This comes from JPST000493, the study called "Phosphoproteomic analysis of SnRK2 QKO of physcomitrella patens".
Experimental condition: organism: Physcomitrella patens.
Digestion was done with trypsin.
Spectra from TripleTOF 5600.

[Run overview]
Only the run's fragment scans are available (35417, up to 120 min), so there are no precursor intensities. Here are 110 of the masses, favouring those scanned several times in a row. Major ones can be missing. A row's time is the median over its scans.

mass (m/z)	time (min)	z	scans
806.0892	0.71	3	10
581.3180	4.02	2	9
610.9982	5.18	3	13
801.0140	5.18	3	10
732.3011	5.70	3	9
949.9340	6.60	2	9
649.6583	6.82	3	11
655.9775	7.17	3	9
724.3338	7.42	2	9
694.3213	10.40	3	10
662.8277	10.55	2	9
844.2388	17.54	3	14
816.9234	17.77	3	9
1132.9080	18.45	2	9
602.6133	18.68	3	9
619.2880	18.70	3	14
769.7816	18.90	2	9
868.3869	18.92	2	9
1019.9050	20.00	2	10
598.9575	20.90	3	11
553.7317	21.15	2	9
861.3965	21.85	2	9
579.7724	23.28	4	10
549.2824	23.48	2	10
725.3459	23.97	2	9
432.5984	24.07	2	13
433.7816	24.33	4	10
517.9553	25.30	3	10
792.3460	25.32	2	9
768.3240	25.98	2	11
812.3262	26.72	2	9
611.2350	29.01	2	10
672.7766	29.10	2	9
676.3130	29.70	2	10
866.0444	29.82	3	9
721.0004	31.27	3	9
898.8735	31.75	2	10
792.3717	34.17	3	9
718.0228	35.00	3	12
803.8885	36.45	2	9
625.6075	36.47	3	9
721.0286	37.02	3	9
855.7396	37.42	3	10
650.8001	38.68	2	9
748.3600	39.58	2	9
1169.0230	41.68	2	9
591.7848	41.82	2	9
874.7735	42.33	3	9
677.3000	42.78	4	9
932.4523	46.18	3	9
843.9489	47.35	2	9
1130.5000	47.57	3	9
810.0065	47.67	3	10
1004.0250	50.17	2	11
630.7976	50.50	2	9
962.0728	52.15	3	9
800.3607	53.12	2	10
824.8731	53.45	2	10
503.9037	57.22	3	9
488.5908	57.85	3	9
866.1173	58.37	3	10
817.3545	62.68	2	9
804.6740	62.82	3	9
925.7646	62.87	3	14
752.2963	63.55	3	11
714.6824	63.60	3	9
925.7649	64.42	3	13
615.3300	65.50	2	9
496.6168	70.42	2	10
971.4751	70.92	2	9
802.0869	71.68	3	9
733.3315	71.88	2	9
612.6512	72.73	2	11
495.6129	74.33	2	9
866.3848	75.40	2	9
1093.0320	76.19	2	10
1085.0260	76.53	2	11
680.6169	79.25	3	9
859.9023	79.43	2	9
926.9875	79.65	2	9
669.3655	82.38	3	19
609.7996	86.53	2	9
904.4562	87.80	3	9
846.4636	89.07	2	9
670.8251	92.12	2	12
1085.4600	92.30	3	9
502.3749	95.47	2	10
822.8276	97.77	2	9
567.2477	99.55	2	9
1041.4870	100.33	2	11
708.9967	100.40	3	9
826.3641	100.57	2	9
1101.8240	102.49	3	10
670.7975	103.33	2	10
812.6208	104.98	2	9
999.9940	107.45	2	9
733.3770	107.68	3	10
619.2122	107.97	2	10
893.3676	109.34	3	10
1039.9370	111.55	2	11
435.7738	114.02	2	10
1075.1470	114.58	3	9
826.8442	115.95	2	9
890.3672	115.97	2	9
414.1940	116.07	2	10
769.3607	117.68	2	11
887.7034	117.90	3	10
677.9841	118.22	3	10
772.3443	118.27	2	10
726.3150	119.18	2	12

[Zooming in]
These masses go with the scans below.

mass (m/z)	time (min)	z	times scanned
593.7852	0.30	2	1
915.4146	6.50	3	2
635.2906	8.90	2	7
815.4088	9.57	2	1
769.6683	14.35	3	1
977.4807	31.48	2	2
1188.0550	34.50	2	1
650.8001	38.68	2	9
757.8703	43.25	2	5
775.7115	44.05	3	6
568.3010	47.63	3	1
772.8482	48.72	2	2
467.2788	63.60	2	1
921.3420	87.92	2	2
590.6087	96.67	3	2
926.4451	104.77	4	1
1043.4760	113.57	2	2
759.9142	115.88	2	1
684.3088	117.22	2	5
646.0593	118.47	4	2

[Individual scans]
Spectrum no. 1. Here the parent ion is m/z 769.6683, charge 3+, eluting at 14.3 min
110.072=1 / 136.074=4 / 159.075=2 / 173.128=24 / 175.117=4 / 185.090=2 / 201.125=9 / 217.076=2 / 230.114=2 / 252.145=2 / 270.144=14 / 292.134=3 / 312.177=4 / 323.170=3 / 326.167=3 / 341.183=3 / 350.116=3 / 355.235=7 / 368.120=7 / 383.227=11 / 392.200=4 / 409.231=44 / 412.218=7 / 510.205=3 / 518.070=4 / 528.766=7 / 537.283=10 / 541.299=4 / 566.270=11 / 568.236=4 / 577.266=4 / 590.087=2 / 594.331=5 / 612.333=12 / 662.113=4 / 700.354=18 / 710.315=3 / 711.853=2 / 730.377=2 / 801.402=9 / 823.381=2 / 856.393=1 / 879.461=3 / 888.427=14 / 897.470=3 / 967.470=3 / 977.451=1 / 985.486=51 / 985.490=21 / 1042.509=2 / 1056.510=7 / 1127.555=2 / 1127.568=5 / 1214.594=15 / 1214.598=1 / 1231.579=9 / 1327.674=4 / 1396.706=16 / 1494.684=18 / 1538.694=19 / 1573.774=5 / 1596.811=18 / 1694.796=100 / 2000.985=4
Ions assigned:
175.117	y1
312.177	y2
409.231	y3
537.283	y4
700.354	y5
801.402	y6
888.427	y7
985.486	y8
1056.510	y9
528.766	y9 2+
1127.555	y10
1214.594	y11
1327.674	y12
1494.684	y13
392.200	y3-NH3
967.470	y8-H2O
1396.706	y13-H3PO4
230.114	internal SAA
368.120	internal S[+79.9663]LS
577.266	internal PSTYQ
110.072	immonium H
136.074	immonium Y
Top hit: VM[+15.9949]ERS[+79.9663]IS[+79.9663]LSAAPSTYQPHR as its M+1 isotope [good, 90%]

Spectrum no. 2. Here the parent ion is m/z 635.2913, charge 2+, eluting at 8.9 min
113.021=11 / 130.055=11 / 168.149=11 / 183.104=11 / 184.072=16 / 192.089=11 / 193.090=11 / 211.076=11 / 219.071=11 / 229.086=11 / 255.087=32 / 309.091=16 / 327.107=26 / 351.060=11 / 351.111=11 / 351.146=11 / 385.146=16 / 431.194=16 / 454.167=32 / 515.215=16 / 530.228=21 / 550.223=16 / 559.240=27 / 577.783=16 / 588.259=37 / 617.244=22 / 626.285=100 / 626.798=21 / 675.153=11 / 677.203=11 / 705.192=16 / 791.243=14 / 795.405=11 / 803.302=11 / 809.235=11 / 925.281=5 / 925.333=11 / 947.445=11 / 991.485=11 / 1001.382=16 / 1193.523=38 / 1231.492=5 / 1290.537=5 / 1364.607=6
Ions assigned: no ion series assigned
Top hit: not identified

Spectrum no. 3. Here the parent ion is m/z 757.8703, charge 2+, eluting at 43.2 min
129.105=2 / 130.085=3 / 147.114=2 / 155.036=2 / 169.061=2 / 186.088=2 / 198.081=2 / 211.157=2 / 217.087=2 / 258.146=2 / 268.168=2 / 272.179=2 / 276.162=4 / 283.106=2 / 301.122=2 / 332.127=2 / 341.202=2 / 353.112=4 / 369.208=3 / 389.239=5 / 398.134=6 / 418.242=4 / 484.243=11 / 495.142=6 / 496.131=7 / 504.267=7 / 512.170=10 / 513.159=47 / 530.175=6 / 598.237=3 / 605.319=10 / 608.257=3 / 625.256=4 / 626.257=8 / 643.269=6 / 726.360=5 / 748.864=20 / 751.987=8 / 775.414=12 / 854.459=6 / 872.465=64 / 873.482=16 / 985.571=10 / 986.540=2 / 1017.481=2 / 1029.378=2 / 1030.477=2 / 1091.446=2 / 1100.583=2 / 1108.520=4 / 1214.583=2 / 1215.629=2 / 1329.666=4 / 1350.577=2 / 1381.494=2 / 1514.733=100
Ions assigned:
147.114	y1
389.239	y3
504.267	y4
605.319	y5
775.414	y7
872.465	y8
985.571	y9
1100.583	y10
1329.666	y12
186.088	b2
530.175	b5
643.269	b6
130.085	y1-NH3
258.146	y2-H2O
854.459	y8-H2O
169.061	b2-NH3
283.106	b3-H2O
398.134	b4-NH3
512.170	b5-H2O
513.159	b5-NH3
625.256	b6-H2O
748.864	parent-H2O 2+
1514.733	parent
268.168	internal LPG
484.243	internal PGLTD
Top hit: QGDNDLPGLTDIEK [firm, 99%]

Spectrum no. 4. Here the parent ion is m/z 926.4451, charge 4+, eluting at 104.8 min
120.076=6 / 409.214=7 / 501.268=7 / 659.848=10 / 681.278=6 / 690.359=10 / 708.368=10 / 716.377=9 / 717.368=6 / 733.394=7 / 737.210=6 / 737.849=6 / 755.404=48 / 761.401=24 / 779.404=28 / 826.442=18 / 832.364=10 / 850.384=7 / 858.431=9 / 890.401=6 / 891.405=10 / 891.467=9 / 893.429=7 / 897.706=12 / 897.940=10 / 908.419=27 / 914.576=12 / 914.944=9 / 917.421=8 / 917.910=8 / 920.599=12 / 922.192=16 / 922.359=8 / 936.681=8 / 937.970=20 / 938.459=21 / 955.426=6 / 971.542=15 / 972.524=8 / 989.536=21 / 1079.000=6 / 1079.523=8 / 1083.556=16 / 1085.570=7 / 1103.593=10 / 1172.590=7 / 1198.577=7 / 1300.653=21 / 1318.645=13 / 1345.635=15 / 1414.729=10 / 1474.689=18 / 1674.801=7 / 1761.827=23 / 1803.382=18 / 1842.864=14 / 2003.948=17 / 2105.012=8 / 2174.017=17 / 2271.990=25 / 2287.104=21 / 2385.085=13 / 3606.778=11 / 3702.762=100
Ions assigned:
755.404	y6
826.442	y7
1083.556	y9
1198.577	y10
1345.635	y11
1474.689	y12
737.849	y12 2+
1674.801	y14
1761.827	y15
937.970	y16 2+
2003.948	y17
2105.012	y18
2271.990	y19
2385.085	y20
708.368	b7
779.404	b8
989.536	b10
1103.593	b11
659.848	b13 2+
716.377	b14 2+
914.944	b17 2+
2174.017	y19-H3PO4
2287.104	y20-H3PO4
690.359	b7-H2O
761.401	b8-H2O
858.431	b9-H2O
971.542	b10-H2O
1085.570	b11-H2O
1172.590	b12-H2O
1300.653	b13-H2O
1414.729	b14-NH3
922.192	parent-NH3 4+
3702.762	parent
Top hit: EGLASIHAPINSQLS[+79.9663]TELSTVEFDEQAPEERPK [fair, 70%]; or EGLASIHAPINSQLST[+79.9663]ELSTVEFDEQAPEERPK [speculative, 25%]
These differ only in where the modification sits.

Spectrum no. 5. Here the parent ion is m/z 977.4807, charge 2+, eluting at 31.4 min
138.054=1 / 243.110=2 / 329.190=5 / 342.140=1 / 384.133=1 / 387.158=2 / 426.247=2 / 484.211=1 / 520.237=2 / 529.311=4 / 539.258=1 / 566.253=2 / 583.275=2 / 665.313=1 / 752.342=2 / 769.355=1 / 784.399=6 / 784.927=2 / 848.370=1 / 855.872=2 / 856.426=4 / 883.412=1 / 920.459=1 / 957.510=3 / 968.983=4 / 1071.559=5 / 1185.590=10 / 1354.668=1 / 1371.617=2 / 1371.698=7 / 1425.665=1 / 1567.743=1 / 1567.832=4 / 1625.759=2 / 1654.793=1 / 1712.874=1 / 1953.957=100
Ions assigned:
329.190	y3
529.311	y5
957.510	y9
1071.559	y10
1185.590	y11
1371.698	y12
784.399	y14 2+
856.426	y16 2+
920.459	y17 2+
243.110	b2
387.158	b4
484.211	b5
583.275	b6
769.355	b7
883.412	b8
1425.665	b13
1625.759	b15
1354.668	y12-NH3
566.253	b6-NH3
752.342	b7-NH3
968.983	parent-NH3 2+
1953.957	parent
Top hit: NQGSPVWNNNNSLTVGPR [firm, 99%]

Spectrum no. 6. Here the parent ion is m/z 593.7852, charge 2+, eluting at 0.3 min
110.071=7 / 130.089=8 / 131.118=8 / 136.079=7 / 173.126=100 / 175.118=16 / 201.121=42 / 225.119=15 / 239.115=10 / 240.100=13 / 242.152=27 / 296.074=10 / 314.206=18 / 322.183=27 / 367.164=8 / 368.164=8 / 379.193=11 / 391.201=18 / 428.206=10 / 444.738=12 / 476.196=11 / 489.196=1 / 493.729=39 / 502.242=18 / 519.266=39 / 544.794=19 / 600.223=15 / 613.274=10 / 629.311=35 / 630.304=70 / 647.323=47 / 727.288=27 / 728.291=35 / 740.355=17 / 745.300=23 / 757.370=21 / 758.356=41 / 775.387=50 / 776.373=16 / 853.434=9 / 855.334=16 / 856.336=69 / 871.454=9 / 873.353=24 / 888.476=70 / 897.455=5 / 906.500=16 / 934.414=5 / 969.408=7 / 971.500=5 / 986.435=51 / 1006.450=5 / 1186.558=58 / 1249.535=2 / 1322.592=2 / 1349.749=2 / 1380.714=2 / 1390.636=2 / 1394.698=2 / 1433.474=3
Ions assigned:
175.118	y1
322.183	y2
745.300	y5
873.353	y6
986.435	y7
493.729	y7 2+
201.121	b2
314.206	b3
391.201	y3-H3PO4
519.266	y4-H3PO4
600.223	y4-NH3
647.323	y5-H3PO4
727.288	y5-H2O
775.387	y6-H3PO4
855.334	y6-H2O
856.336	y6-NH3
888.476	y7-H3PO4
969.408	y7-NH3
444.738	y7-H3PO4 2+
173.126	a2
544.794	parent-H3PO4 2+
1186.558	parent
Top hit: SIIQQQS[+79.9663]FR [firm, 99%]

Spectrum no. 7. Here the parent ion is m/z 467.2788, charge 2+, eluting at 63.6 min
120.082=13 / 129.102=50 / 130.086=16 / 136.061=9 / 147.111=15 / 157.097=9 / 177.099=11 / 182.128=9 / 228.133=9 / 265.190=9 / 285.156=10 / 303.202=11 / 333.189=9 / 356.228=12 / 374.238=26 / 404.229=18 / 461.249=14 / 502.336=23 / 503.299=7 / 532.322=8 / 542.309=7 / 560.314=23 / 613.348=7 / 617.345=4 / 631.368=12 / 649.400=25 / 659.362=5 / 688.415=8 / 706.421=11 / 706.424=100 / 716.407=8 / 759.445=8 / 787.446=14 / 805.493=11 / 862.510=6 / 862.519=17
Ions assigned:
147.111	y1
303.202	y3
374.238	y4
502.336	y5
649.400	y6
706.424	y7
805.493	y8
862.510	y9
228.133	b3
285.156	b4
560.314	b6
787.446	b9
129.102	y1-H2O
130.086	y1-NH3
356.228	y4-H2O
542.309	b6-H2O
613.348	b7-H2O
532.322	a6
759.445	a9
157.097	internal GV
333.189	internal GFK
404.229	internal GFKA
120.082	immonium F
Top hit: AGVGFKAGVK [firm, 99%]

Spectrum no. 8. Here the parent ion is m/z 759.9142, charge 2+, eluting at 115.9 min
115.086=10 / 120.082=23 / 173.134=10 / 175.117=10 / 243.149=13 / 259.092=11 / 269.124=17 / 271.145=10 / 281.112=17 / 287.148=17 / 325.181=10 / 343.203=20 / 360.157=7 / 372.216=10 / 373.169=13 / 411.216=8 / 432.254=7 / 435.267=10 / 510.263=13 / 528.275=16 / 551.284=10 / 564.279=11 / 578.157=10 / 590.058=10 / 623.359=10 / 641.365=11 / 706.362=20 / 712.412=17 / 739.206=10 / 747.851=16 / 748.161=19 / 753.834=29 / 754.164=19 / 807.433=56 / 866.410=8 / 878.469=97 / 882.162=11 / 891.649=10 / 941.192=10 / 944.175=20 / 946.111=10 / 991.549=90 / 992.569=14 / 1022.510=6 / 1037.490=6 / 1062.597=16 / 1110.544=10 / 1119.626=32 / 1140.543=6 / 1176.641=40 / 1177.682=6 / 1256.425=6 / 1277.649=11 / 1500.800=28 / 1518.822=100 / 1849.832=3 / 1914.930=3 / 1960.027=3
Ions assigned:
175.117	y1
435.267	y3
807.433	y7
878.469	y8
991.549	y9
1062.597	y10
1119.626	y11
1176.641	y12
343.203	b4
528.275	b7
641.365	b8
712.412	b9
325.181	b4-H2O
510.263	b7-H2O
623.359	b8-H2O
1518.822	parent
373.169	internal TAAE
120.082	immonium F
Top hit: GAITGGAIATAAEFLR [firm, 99%]

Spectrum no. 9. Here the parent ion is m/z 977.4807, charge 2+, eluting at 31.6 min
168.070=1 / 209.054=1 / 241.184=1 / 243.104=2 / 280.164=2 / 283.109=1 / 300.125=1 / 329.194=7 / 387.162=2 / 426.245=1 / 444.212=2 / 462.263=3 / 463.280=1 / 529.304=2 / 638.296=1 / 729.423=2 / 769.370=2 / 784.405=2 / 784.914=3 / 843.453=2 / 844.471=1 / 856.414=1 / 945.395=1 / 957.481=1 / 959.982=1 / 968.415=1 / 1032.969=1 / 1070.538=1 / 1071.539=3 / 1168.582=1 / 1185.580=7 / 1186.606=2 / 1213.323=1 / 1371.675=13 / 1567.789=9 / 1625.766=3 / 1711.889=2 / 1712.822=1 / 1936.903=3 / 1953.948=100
Same precursor as scan 5 and at about the same time. Shared peaks include scan 5's b15, y3, y5, y10, y11, y12, y14 2+ and y16 2+.
Ions assigned:
329.194	y3
529.304	y5
729.423	y7
843.453	y8
1071.539	y10
1185.580	y11
1371.675	y12
1567.789	y14
784.405	y14 2+
856.414	y16 2+
243.104	b2
300.125	b3
387.162	b4
769.370	b7
1625.766	b15
1168.582	y11-NH3
283.109	b3-NH3
1953.948	parent
Top hit: NQGSPVWNNNNSLTVGPR [firm, 99%]

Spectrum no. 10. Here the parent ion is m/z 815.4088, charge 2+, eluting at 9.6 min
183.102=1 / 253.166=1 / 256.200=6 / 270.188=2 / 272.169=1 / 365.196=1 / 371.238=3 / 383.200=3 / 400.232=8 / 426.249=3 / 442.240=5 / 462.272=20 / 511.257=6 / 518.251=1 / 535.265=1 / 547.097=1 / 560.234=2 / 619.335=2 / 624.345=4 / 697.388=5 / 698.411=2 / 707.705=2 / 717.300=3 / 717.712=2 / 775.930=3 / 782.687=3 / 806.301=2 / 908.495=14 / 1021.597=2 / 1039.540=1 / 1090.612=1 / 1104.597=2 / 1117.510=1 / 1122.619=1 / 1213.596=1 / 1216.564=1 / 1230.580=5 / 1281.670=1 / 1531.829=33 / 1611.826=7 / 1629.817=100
Ions assigned:
400.232	y3
697.388	y6
908.495	y8
1021.597	y9
270.188	b2
442.240	b4
1117.510	b10
1230.580	b11
383.200	y3-NH3
1090.612	y10-H3PO4
253.166	b2-NH3
511.257	b5-H3PO4
624.345	b6-H3PO4
1629.817	parent
Top hit: LRGDS[+79.9663]LPNPSIPQR [firm, 99%]

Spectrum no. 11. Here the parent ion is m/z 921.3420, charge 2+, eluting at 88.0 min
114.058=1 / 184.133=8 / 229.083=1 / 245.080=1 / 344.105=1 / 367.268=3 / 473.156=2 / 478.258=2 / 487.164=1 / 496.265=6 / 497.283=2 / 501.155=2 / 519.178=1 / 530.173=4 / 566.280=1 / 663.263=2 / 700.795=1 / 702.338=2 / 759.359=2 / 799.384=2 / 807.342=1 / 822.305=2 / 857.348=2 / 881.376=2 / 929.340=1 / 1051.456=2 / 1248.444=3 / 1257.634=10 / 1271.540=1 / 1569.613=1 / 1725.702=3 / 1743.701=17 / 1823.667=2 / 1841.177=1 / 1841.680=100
Ions assigned:
496.265	y4
663.263	y5
857.348	y7
229.083	b2
344.105	b3
473.156	b4
530.173	b5
478.258	y4-H2O
702.338	y6-H3PO4
759.359	y7-H3PO4
1051.456	y9-H3PO4
1271.540	y11-H3PO4
700.795	y12-H3PO4 2+
1248.444	b11-H3PO4
1569.613	b14-H3PO4
1841.680	parent
Top hit: [+42.0106]-ADDEGYEYGHS[+79.9663]PSHR [firm, 98%]

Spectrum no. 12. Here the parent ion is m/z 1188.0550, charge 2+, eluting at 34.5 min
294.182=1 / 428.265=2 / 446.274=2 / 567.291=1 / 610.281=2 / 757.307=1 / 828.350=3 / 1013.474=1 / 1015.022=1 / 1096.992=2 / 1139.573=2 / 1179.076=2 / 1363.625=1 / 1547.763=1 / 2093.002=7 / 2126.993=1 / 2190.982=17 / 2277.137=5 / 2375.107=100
Ions assigned:
610.281	y5
757.307	y6
828.350	y7
2190.982	y20
1363.625	b13
1547.763	b15
2093.002	y20-H3PO4
294.182	internal PPV
Top hit: LAPPVFGSS[+79.9663]ANLEALAM[+15.9949]DFNSK [speculative, 30%]; or LAPPVFGS[+79.9663]SANLEALAM[+15.9949]DFNSK [speculative, 30%]; or other [tentative, 40%]
These differ only in where the modification sits.

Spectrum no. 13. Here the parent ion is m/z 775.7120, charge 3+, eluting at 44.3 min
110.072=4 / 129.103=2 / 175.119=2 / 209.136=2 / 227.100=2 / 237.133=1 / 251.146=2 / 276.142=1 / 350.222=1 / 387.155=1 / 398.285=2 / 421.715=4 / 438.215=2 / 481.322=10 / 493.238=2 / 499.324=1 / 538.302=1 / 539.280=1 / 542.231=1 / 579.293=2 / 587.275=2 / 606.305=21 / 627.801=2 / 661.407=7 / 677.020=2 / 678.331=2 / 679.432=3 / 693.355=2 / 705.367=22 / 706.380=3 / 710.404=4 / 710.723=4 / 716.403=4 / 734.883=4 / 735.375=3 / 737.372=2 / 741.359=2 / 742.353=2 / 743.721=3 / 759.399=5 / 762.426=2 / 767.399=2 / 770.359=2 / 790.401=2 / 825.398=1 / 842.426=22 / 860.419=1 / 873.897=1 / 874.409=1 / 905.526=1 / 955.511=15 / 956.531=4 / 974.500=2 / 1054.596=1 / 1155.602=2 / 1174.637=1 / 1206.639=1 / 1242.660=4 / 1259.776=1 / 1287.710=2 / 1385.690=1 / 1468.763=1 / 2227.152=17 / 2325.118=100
Ions assigned:
175.119	y1
606.305	y5
705.367	y6
842.426	y7
421.715	y7 2+
955.511	y8
1054.596	y9
1242.660	y11
1468.763	y13
734.883	y13 2+
825.398	y14 2+
398.285	b3
579.293	b4
542.231	b8 2+
742.353	b12 2+
860.419	b14 2+
481.322	b4-H3PO4
759.399	b6-H3PO4
493.238	b8-H3PO4 2+
693.355	b12-H3PO4 2+
2325.118	parent
110.072	immonium H
Top hit: KLRT[+79.9663]PT[+79.9663]PESTVLHVGC[+57.0215]LTR [firm, 99%]

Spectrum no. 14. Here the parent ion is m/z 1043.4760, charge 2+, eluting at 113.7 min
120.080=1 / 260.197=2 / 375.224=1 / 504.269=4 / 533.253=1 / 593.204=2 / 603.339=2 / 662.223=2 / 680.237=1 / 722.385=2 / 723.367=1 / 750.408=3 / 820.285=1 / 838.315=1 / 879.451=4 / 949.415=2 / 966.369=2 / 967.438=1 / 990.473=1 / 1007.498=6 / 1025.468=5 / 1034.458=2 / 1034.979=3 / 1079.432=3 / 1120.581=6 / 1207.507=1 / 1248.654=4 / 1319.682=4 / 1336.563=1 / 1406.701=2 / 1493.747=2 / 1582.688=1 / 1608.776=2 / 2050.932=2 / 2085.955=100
Ions assigned:
260.197	y2
375.224	y3
504.269	y4
603.339	y5
750.408	y6
879.451	y7
1007.498	y8
1120.581	y9
1248.654	y10
1319.682	y11
1406.701	y12
1493.747	y13
1608.776	y14
593.204	b6
680.237	b7
838.315	b9
966.369	b10
1079.432	b11
1207.507	b12
1336.563	b13
1582.688	b15
990.473	y8-NH3
662.223	b7-H2O
820.285	b9-H2O
1034.458	parent-H2O 2+
1034.979	parent-NH3 2+
2085.955	parent
120.080	immonium F
Top hit: TSDSSDSSAQIQEFVEDLK [firm, 99%]

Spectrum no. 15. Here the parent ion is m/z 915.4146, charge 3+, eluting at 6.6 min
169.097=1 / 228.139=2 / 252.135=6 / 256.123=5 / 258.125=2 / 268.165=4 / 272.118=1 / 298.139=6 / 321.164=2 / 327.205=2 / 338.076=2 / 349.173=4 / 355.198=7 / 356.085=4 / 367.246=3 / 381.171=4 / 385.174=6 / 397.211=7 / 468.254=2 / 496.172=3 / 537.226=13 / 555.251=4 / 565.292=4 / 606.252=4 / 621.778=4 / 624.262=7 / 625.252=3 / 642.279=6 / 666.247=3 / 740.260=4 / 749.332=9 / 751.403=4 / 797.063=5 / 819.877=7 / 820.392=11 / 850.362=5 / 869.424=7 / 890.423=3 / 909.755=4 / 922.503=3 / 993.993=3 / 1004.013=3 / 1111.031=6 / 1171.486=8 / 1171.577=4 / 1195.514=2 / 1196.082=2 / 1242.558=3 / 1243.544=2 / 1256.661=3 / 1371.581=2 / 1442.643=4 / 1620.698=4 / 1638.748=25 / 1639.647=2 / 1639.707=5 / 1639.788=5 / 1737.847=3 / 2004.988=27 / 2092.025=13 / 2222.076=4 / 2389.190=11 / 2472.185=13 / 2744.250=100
Ions assigned:
349.173	y3
749.332	y7
850.362	y8
1242.558	y12
621.778	y12 2+
1371.581	y13
1442.643	y14
1638.748	y16
819.877	y16 2+
1737.847	y17
869.424	y17 2+
2004.988	y20
2092.025	y21
1111.031	y22 2+
2389.190	y24
356.085	b3
740.260	b7
993.993	y20-H2O 2+
2472.185	y25-H2O
338.076	b3-H2O
555.251	b6-H3PO4
642.279	b7-H3PO4
909.755	parent-NH3 3+
268.165	internal PAV
298.139	internal PAE
355.198	internal SPAV
385.174	internal PAES
397.211	internal PVAE
Top hit: S[+79.9663]STPAESPAVVPVAEAPSHTPTSDSDK [tentative, 50%]; or SST[+79.9663]PAESPAVVPVAEAPSHTPTSDSDK [speculative, 25%]; or SS[+79.9663]TPAESPAVVPVAEAPSHTPTSDSDK [speculative, 10%]
These differ only in where the modification sits.

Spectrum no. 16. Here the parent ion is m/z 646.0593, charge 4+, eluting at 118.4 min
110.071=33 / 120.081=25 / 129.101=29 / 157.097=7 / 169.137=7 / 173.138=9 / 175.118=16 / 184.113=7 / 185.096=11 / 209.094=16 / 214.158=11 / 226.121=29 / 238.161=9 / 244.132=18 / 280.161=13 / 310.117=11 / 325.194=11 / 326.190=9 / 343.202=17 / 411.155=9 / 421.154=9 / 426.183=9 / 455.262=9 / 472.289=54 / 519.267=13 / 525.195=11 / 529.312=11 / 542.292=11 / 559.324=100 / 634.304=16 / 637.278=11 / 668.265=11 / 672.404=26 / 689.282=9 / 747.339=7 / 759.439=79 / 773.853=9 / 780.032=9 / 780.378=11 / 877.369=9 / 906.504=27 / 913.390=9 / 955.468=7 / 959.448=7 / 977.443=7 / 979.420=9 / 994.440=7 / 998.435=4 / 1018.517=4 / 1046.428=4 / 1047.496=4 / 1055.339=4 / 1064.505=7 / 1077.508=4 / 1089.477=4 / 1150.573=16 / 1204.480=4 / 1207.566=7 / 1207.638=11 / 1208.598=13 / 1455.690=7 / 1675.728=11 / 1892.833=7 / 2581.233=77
Ions assigned:
175.118	y1
472.289	y4
559.324	y5
280.161	y5 2+
672.404	y6
759.439	y7
906.504	y8
1150.573	y10
780.032	y21 3+
244.132	b2
343.202	b3
689.282	b6
913.390	b8
773.853	b14 2+
1675.728	b15
637.278	b17 3+
455.262	y4-NH3
542.292	y5-NH3
1018.517	y9-NH3
1455.690	y13-NH3
226.121	b2-H2O
310.117	internal HGD
519.267	internal PVQHG
110.071	immonium H
120.081	immonium F
Top hit: DKVEGC[+57.0215]SHPVQHGDEFSISPTVR [firm, 99%]

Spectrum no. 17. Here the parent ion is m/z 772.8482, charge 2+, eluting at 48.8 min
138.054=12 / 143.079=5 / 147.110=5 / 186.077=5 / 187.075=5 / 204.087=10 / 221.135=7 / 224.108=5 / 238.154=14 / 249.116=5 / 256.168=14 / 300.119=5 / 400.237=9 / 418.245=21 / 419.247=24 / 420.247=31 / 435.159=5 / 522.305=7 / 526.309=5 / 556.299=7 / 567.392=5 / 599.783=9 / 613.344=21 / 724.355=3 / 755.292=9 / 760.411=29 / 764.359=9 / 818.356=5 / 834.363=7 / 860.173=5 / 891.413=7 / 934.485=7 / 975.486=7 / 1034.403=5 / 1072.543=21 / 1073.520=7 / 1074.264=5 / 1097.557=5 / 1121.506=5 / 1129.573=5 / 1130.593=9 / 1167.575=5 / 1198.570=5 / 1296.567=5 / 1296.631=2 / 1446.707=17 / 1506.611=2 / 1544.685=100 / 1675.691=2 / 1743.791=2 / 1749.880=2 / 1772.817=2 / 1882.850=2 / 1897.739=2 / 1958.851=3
Ions assigned:
613.344	y7
760.411	y8
975.486	y10
1072.543	y11
1129.573	y12
1296.567	y13
834.363	b8-H3PO4
891.413	b9-H3PO4
1544.685	parent
Top hit: TFS[+79.9663]GPSQFGGGGPLR [good, 95%]

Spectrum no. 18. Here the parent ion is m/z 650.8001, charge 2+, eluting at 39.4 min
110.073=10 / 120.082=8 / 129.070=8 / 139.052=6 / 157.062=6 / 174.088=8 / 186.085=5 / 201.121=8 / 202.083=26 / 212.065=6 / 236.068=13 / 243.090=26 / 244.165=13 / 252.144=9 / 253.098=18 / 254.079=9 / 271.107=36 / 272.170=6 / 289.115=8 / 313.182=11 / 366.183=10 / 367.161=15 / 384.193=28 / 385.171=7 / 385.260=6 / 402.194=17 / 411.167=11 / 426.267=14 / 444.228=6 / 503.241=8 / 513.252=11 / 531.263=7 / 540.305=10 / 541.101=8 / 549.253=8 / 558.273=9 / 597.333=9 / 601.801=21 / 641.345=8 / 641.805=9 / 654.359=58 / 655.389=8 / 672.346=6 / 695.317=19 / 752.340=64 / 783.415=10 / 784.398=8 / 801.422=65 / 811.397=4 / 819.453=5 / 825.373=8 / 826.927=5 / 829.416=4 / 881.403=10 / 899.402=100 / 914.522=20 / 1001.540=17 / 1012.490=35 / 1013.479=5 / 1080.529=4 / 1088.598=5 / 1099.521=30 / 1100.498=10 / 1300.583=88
Ions assigned:
244.165	y2
411.167	y3
695.317	y6
752.340	y7
899.402	y8
1012.490	y9
1099.521	y10
202.083	b2
289.115	b3
402.194	b4
313.182	y3-H3PO4
426.267	y4-H3PO4
540.305	y5-H3PO4
597.333	y6-H3PO4
654.359	y7-H3PO4
801.422	y8-H3PO4
881.403	y8-H2O
914.522	y9-H3PO4
1001.540	y10-H3PO4
271.107	b3-H2O
384.193	b4-H2O
385.171	b4-NH3
531.263	b5-H2O
174.088	a2
601.801	parent-H3PO4 2+
641.805	parent-H2O 2+
120.082	immonium F
Top hit: NSSLFGGNLS[+79.9663]PK [firm, 99%]

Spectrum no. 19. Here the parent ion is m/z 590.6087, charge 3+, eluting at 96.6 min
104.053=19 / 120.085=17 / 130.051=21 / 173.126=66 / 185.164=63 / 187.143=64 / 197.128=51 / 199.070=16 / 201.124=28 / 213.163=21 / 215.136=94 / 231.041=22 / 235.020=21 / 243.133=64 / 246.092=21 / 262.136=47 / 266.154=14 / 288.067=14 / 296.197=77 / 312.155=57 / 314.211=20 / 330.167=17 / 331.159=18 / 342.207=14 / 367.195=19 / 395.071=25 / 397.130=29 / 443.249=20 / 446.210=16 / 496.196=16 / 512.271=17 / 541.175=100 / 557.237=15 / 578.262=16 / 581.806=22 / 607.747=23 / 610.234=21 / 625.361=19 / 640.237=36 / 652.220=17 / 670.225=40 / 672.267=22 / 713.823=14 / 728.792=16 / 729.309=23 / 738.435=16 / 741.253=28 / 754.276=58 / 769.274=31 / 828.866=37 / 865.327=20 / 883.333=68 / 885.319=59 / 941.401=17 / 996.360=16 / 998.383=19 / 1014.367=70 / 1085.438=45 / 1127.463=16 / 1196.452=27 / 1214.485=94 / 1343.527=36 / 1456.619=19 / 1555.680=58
Ions assigned:
262.136	y2
670.225	y3
769.274	y4
883.333	y5
1014.367	y6
1127.463	y7
1214.485	y8
607.747	y8 2+
1343.527	y9
672.267	y9 2+
1456.619	y10
1555.680	y11
828.866	y12 2+
215.136	b2
314.211	b3
865.327	y5-H2O
996.360	y6-H2O
1196.452	y8-H2O
197.128	b2-H2O
296.197	b3-H2O
625.361	b6-H2O
738.435	b7-H2O
187.143	a2
201.124	internal TV
243.133	internal IE
246.092	internal MN
312.155	internal IES-H2O
330.167	internal IES
443.249	internal TVIE
446.210	internal SLMN
104.053	immonium M
Top hit: ITVIESLMNVC[+305.0682]DK [good, 90%]

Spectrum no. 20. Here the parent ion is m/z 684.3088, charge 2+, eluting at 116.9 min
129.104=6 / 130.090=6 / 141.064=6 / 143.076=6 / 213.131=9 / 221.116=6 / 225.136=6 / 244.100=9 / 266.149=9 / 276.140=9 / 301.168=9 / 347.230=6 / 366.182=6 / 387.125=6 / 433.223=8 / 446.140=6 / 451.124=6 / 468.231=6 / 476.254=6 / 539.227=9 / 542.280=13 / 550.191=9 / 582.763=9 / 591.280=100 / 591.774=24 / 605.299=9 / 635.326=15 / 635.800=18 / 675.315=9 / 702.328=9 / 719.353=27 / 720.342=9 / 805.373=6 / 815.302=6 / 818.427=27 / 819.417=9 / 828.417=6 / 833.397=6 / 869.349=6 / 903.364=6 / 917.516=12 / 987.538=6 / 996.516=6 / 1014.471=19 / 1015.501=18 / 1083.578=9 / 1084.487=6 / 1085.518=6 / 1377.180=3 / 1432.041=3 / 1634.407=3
Ions assigned:
347.230	y3
719.353	y6
818.427	y7
1084.487	y9
591.280	y10 2+
451.124	b4
550.191	b5
129.104	y1-H2O
702.328	y6-NH3
1083.578	y10-H3PO4
582.763	y10-NH3 2+
635.326	parent-H3PO4 2+
Top hit: ADPS[+79.9663]VVNEELSK [firm, 99%]

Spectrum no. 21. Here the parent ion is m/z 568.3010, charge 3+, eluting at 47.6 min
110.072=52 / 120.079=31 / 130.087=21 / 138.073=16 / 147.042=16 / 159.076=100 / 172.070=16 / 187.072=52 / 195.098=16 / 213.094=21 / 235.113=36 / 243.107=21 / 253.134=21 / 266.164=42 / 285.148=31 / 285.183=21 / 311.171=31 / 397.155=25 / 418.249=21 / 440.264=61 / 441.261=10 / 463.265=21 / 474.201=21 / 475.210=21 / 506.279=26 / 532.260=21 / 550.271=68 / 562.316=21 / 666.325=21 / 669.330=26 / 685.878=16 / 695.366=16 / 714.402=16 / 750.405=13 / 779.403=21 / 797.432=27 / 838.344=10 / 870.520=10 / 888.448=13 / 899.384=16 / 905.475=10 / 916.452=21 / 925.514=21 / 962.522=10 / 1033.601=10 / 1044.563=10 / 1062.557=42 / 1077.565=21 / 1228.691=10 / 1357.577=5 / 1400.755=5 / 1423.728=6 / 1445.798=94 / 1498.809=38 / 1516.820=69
Ions assigned:
440.264	y4
925.514	y8
463.265	y8 2+
1062.557	y9
1445.798	y13
1516.820	y14
506.279	y14 3+
187.072	b2
130.087	y1-NH3
266.164	y2-H2O
666.325	y6-H2O
779.403	y7-H2O
1044.563	y9-H2O
685.878	y12-H2O 2+
714.402	y13-H2O 2+
1498.809	y14-H2O
750.405	y14-NH3 2+
159.076	a2
110.072	immonium H
Top hit: DAAGNLVHKLEDVGHK [good, 90%]

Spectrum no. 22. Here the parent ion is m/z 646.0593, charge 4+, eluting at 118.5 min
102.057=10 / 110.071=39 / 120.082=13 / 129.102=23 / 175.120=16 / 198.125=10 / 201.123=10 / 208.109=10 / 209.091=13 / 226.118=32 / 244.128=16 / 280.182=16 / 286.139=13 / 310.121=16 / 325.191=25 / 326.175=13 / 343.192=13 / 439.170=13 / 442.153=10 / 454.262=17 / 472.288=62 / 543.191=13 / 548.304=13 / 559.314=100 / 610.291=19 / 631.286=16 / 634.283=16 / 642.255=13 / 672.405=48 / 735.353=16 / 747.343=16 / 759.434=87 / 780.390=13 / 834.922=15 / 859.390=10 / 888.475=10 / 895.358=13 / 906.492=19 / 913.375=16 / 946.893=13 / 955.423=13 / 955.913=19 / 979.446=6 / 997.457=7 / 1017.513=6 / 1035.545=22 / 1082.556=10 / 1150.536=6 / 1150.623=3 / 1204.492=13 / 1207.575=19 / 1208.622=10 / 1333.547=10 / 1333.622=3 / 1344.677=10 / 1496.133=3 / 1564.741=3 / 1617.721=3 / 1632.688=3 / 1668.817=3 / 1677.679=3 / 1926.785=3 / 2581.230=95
Same precursor as scan 16 and at about the same time. The peaks in common include scan 16's b2, b8, y1, y4, y5, y6, y7 and y8.
Ions assigned:
175.120	y1
472.288	y4
559.314	y5
672.405	y6
759.434	y7
906.492	y8
1035.545	y9
1207.575	y11
1344.677	y12
1668.817	y15
834.922	y15 2+
244.128	b2
343.192	b3
913.375	b8
955.423	b17 2+
226.118	b2-H2O
325.191	b3-H2O
326.175	b3-NH3
895.358	b8-H2O
610.291	b11-H2O 2+
946.893	b17-NH3 2+
201.123	internal SI
286.139	internal VEG
110.071	immonium H
120.082	immonium F
Top hit: DKVEGC[+57.0215]SHPVQHGDEFSISPTVR [firm, 99%]

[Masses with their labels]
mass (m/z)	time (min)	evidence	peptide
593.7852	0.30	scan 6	SIIQQQS[+79.9663]FR
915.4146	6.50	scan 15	S[+79.9663]STPAESPAVVPVAEAPSHTPTSDSDK (site uncertain)
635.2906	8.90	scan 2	unassigned
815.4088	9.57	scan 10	LRGDS[+79.9663]LPNPSIPQR
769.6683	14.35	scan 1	VM[+15.9949]ERS[+79.9663]IS[+79.9663]LSAAPSTYQPHR as its M+1 isotope
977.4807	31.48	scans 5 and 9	NQGSPVWNNNNSLTVGPR
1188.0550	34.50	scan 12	LAPPVFGSS[+79.9663]ANLEALAM[+15.9949]DFNSK (only a guess)
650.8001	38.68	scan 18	NSSLFGGNLS[+79.9663]PK
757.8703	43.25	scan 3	QGDNDLPGLTDIEK
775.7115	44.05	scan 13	KLRT[+79.9663]PT[+79.9663]PESTVLHVGC[+57.0215]LTR
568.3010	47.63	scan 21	DAAGNLVHKLEDVGHK
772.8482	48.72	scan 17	TFS[+79.9663]GPSQFGGGGPLR
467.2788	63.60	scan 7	AGVGFKAGVK
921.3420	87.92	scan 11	[+42.0106]-ADDEGYEYGHS[+79.9663]PSHR
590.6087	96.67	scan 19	ITVIESLMNVC[+305.0682]DK
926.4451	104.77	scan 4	EGLASIHAPINSQLS[+79.9663]TELSTVEFDEQAPEERPK (site uncertain)
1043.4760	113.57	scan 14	TSDSSDSSAQIQEFVEDLK
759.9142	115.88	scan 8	GAITGGAIATAAEFLR
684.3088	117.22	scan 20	ADPS[+79.9663]VVNEELSK
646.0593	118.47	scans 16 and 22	DKVEGC[+57.0215]SHPVQHGDEFSISPTVR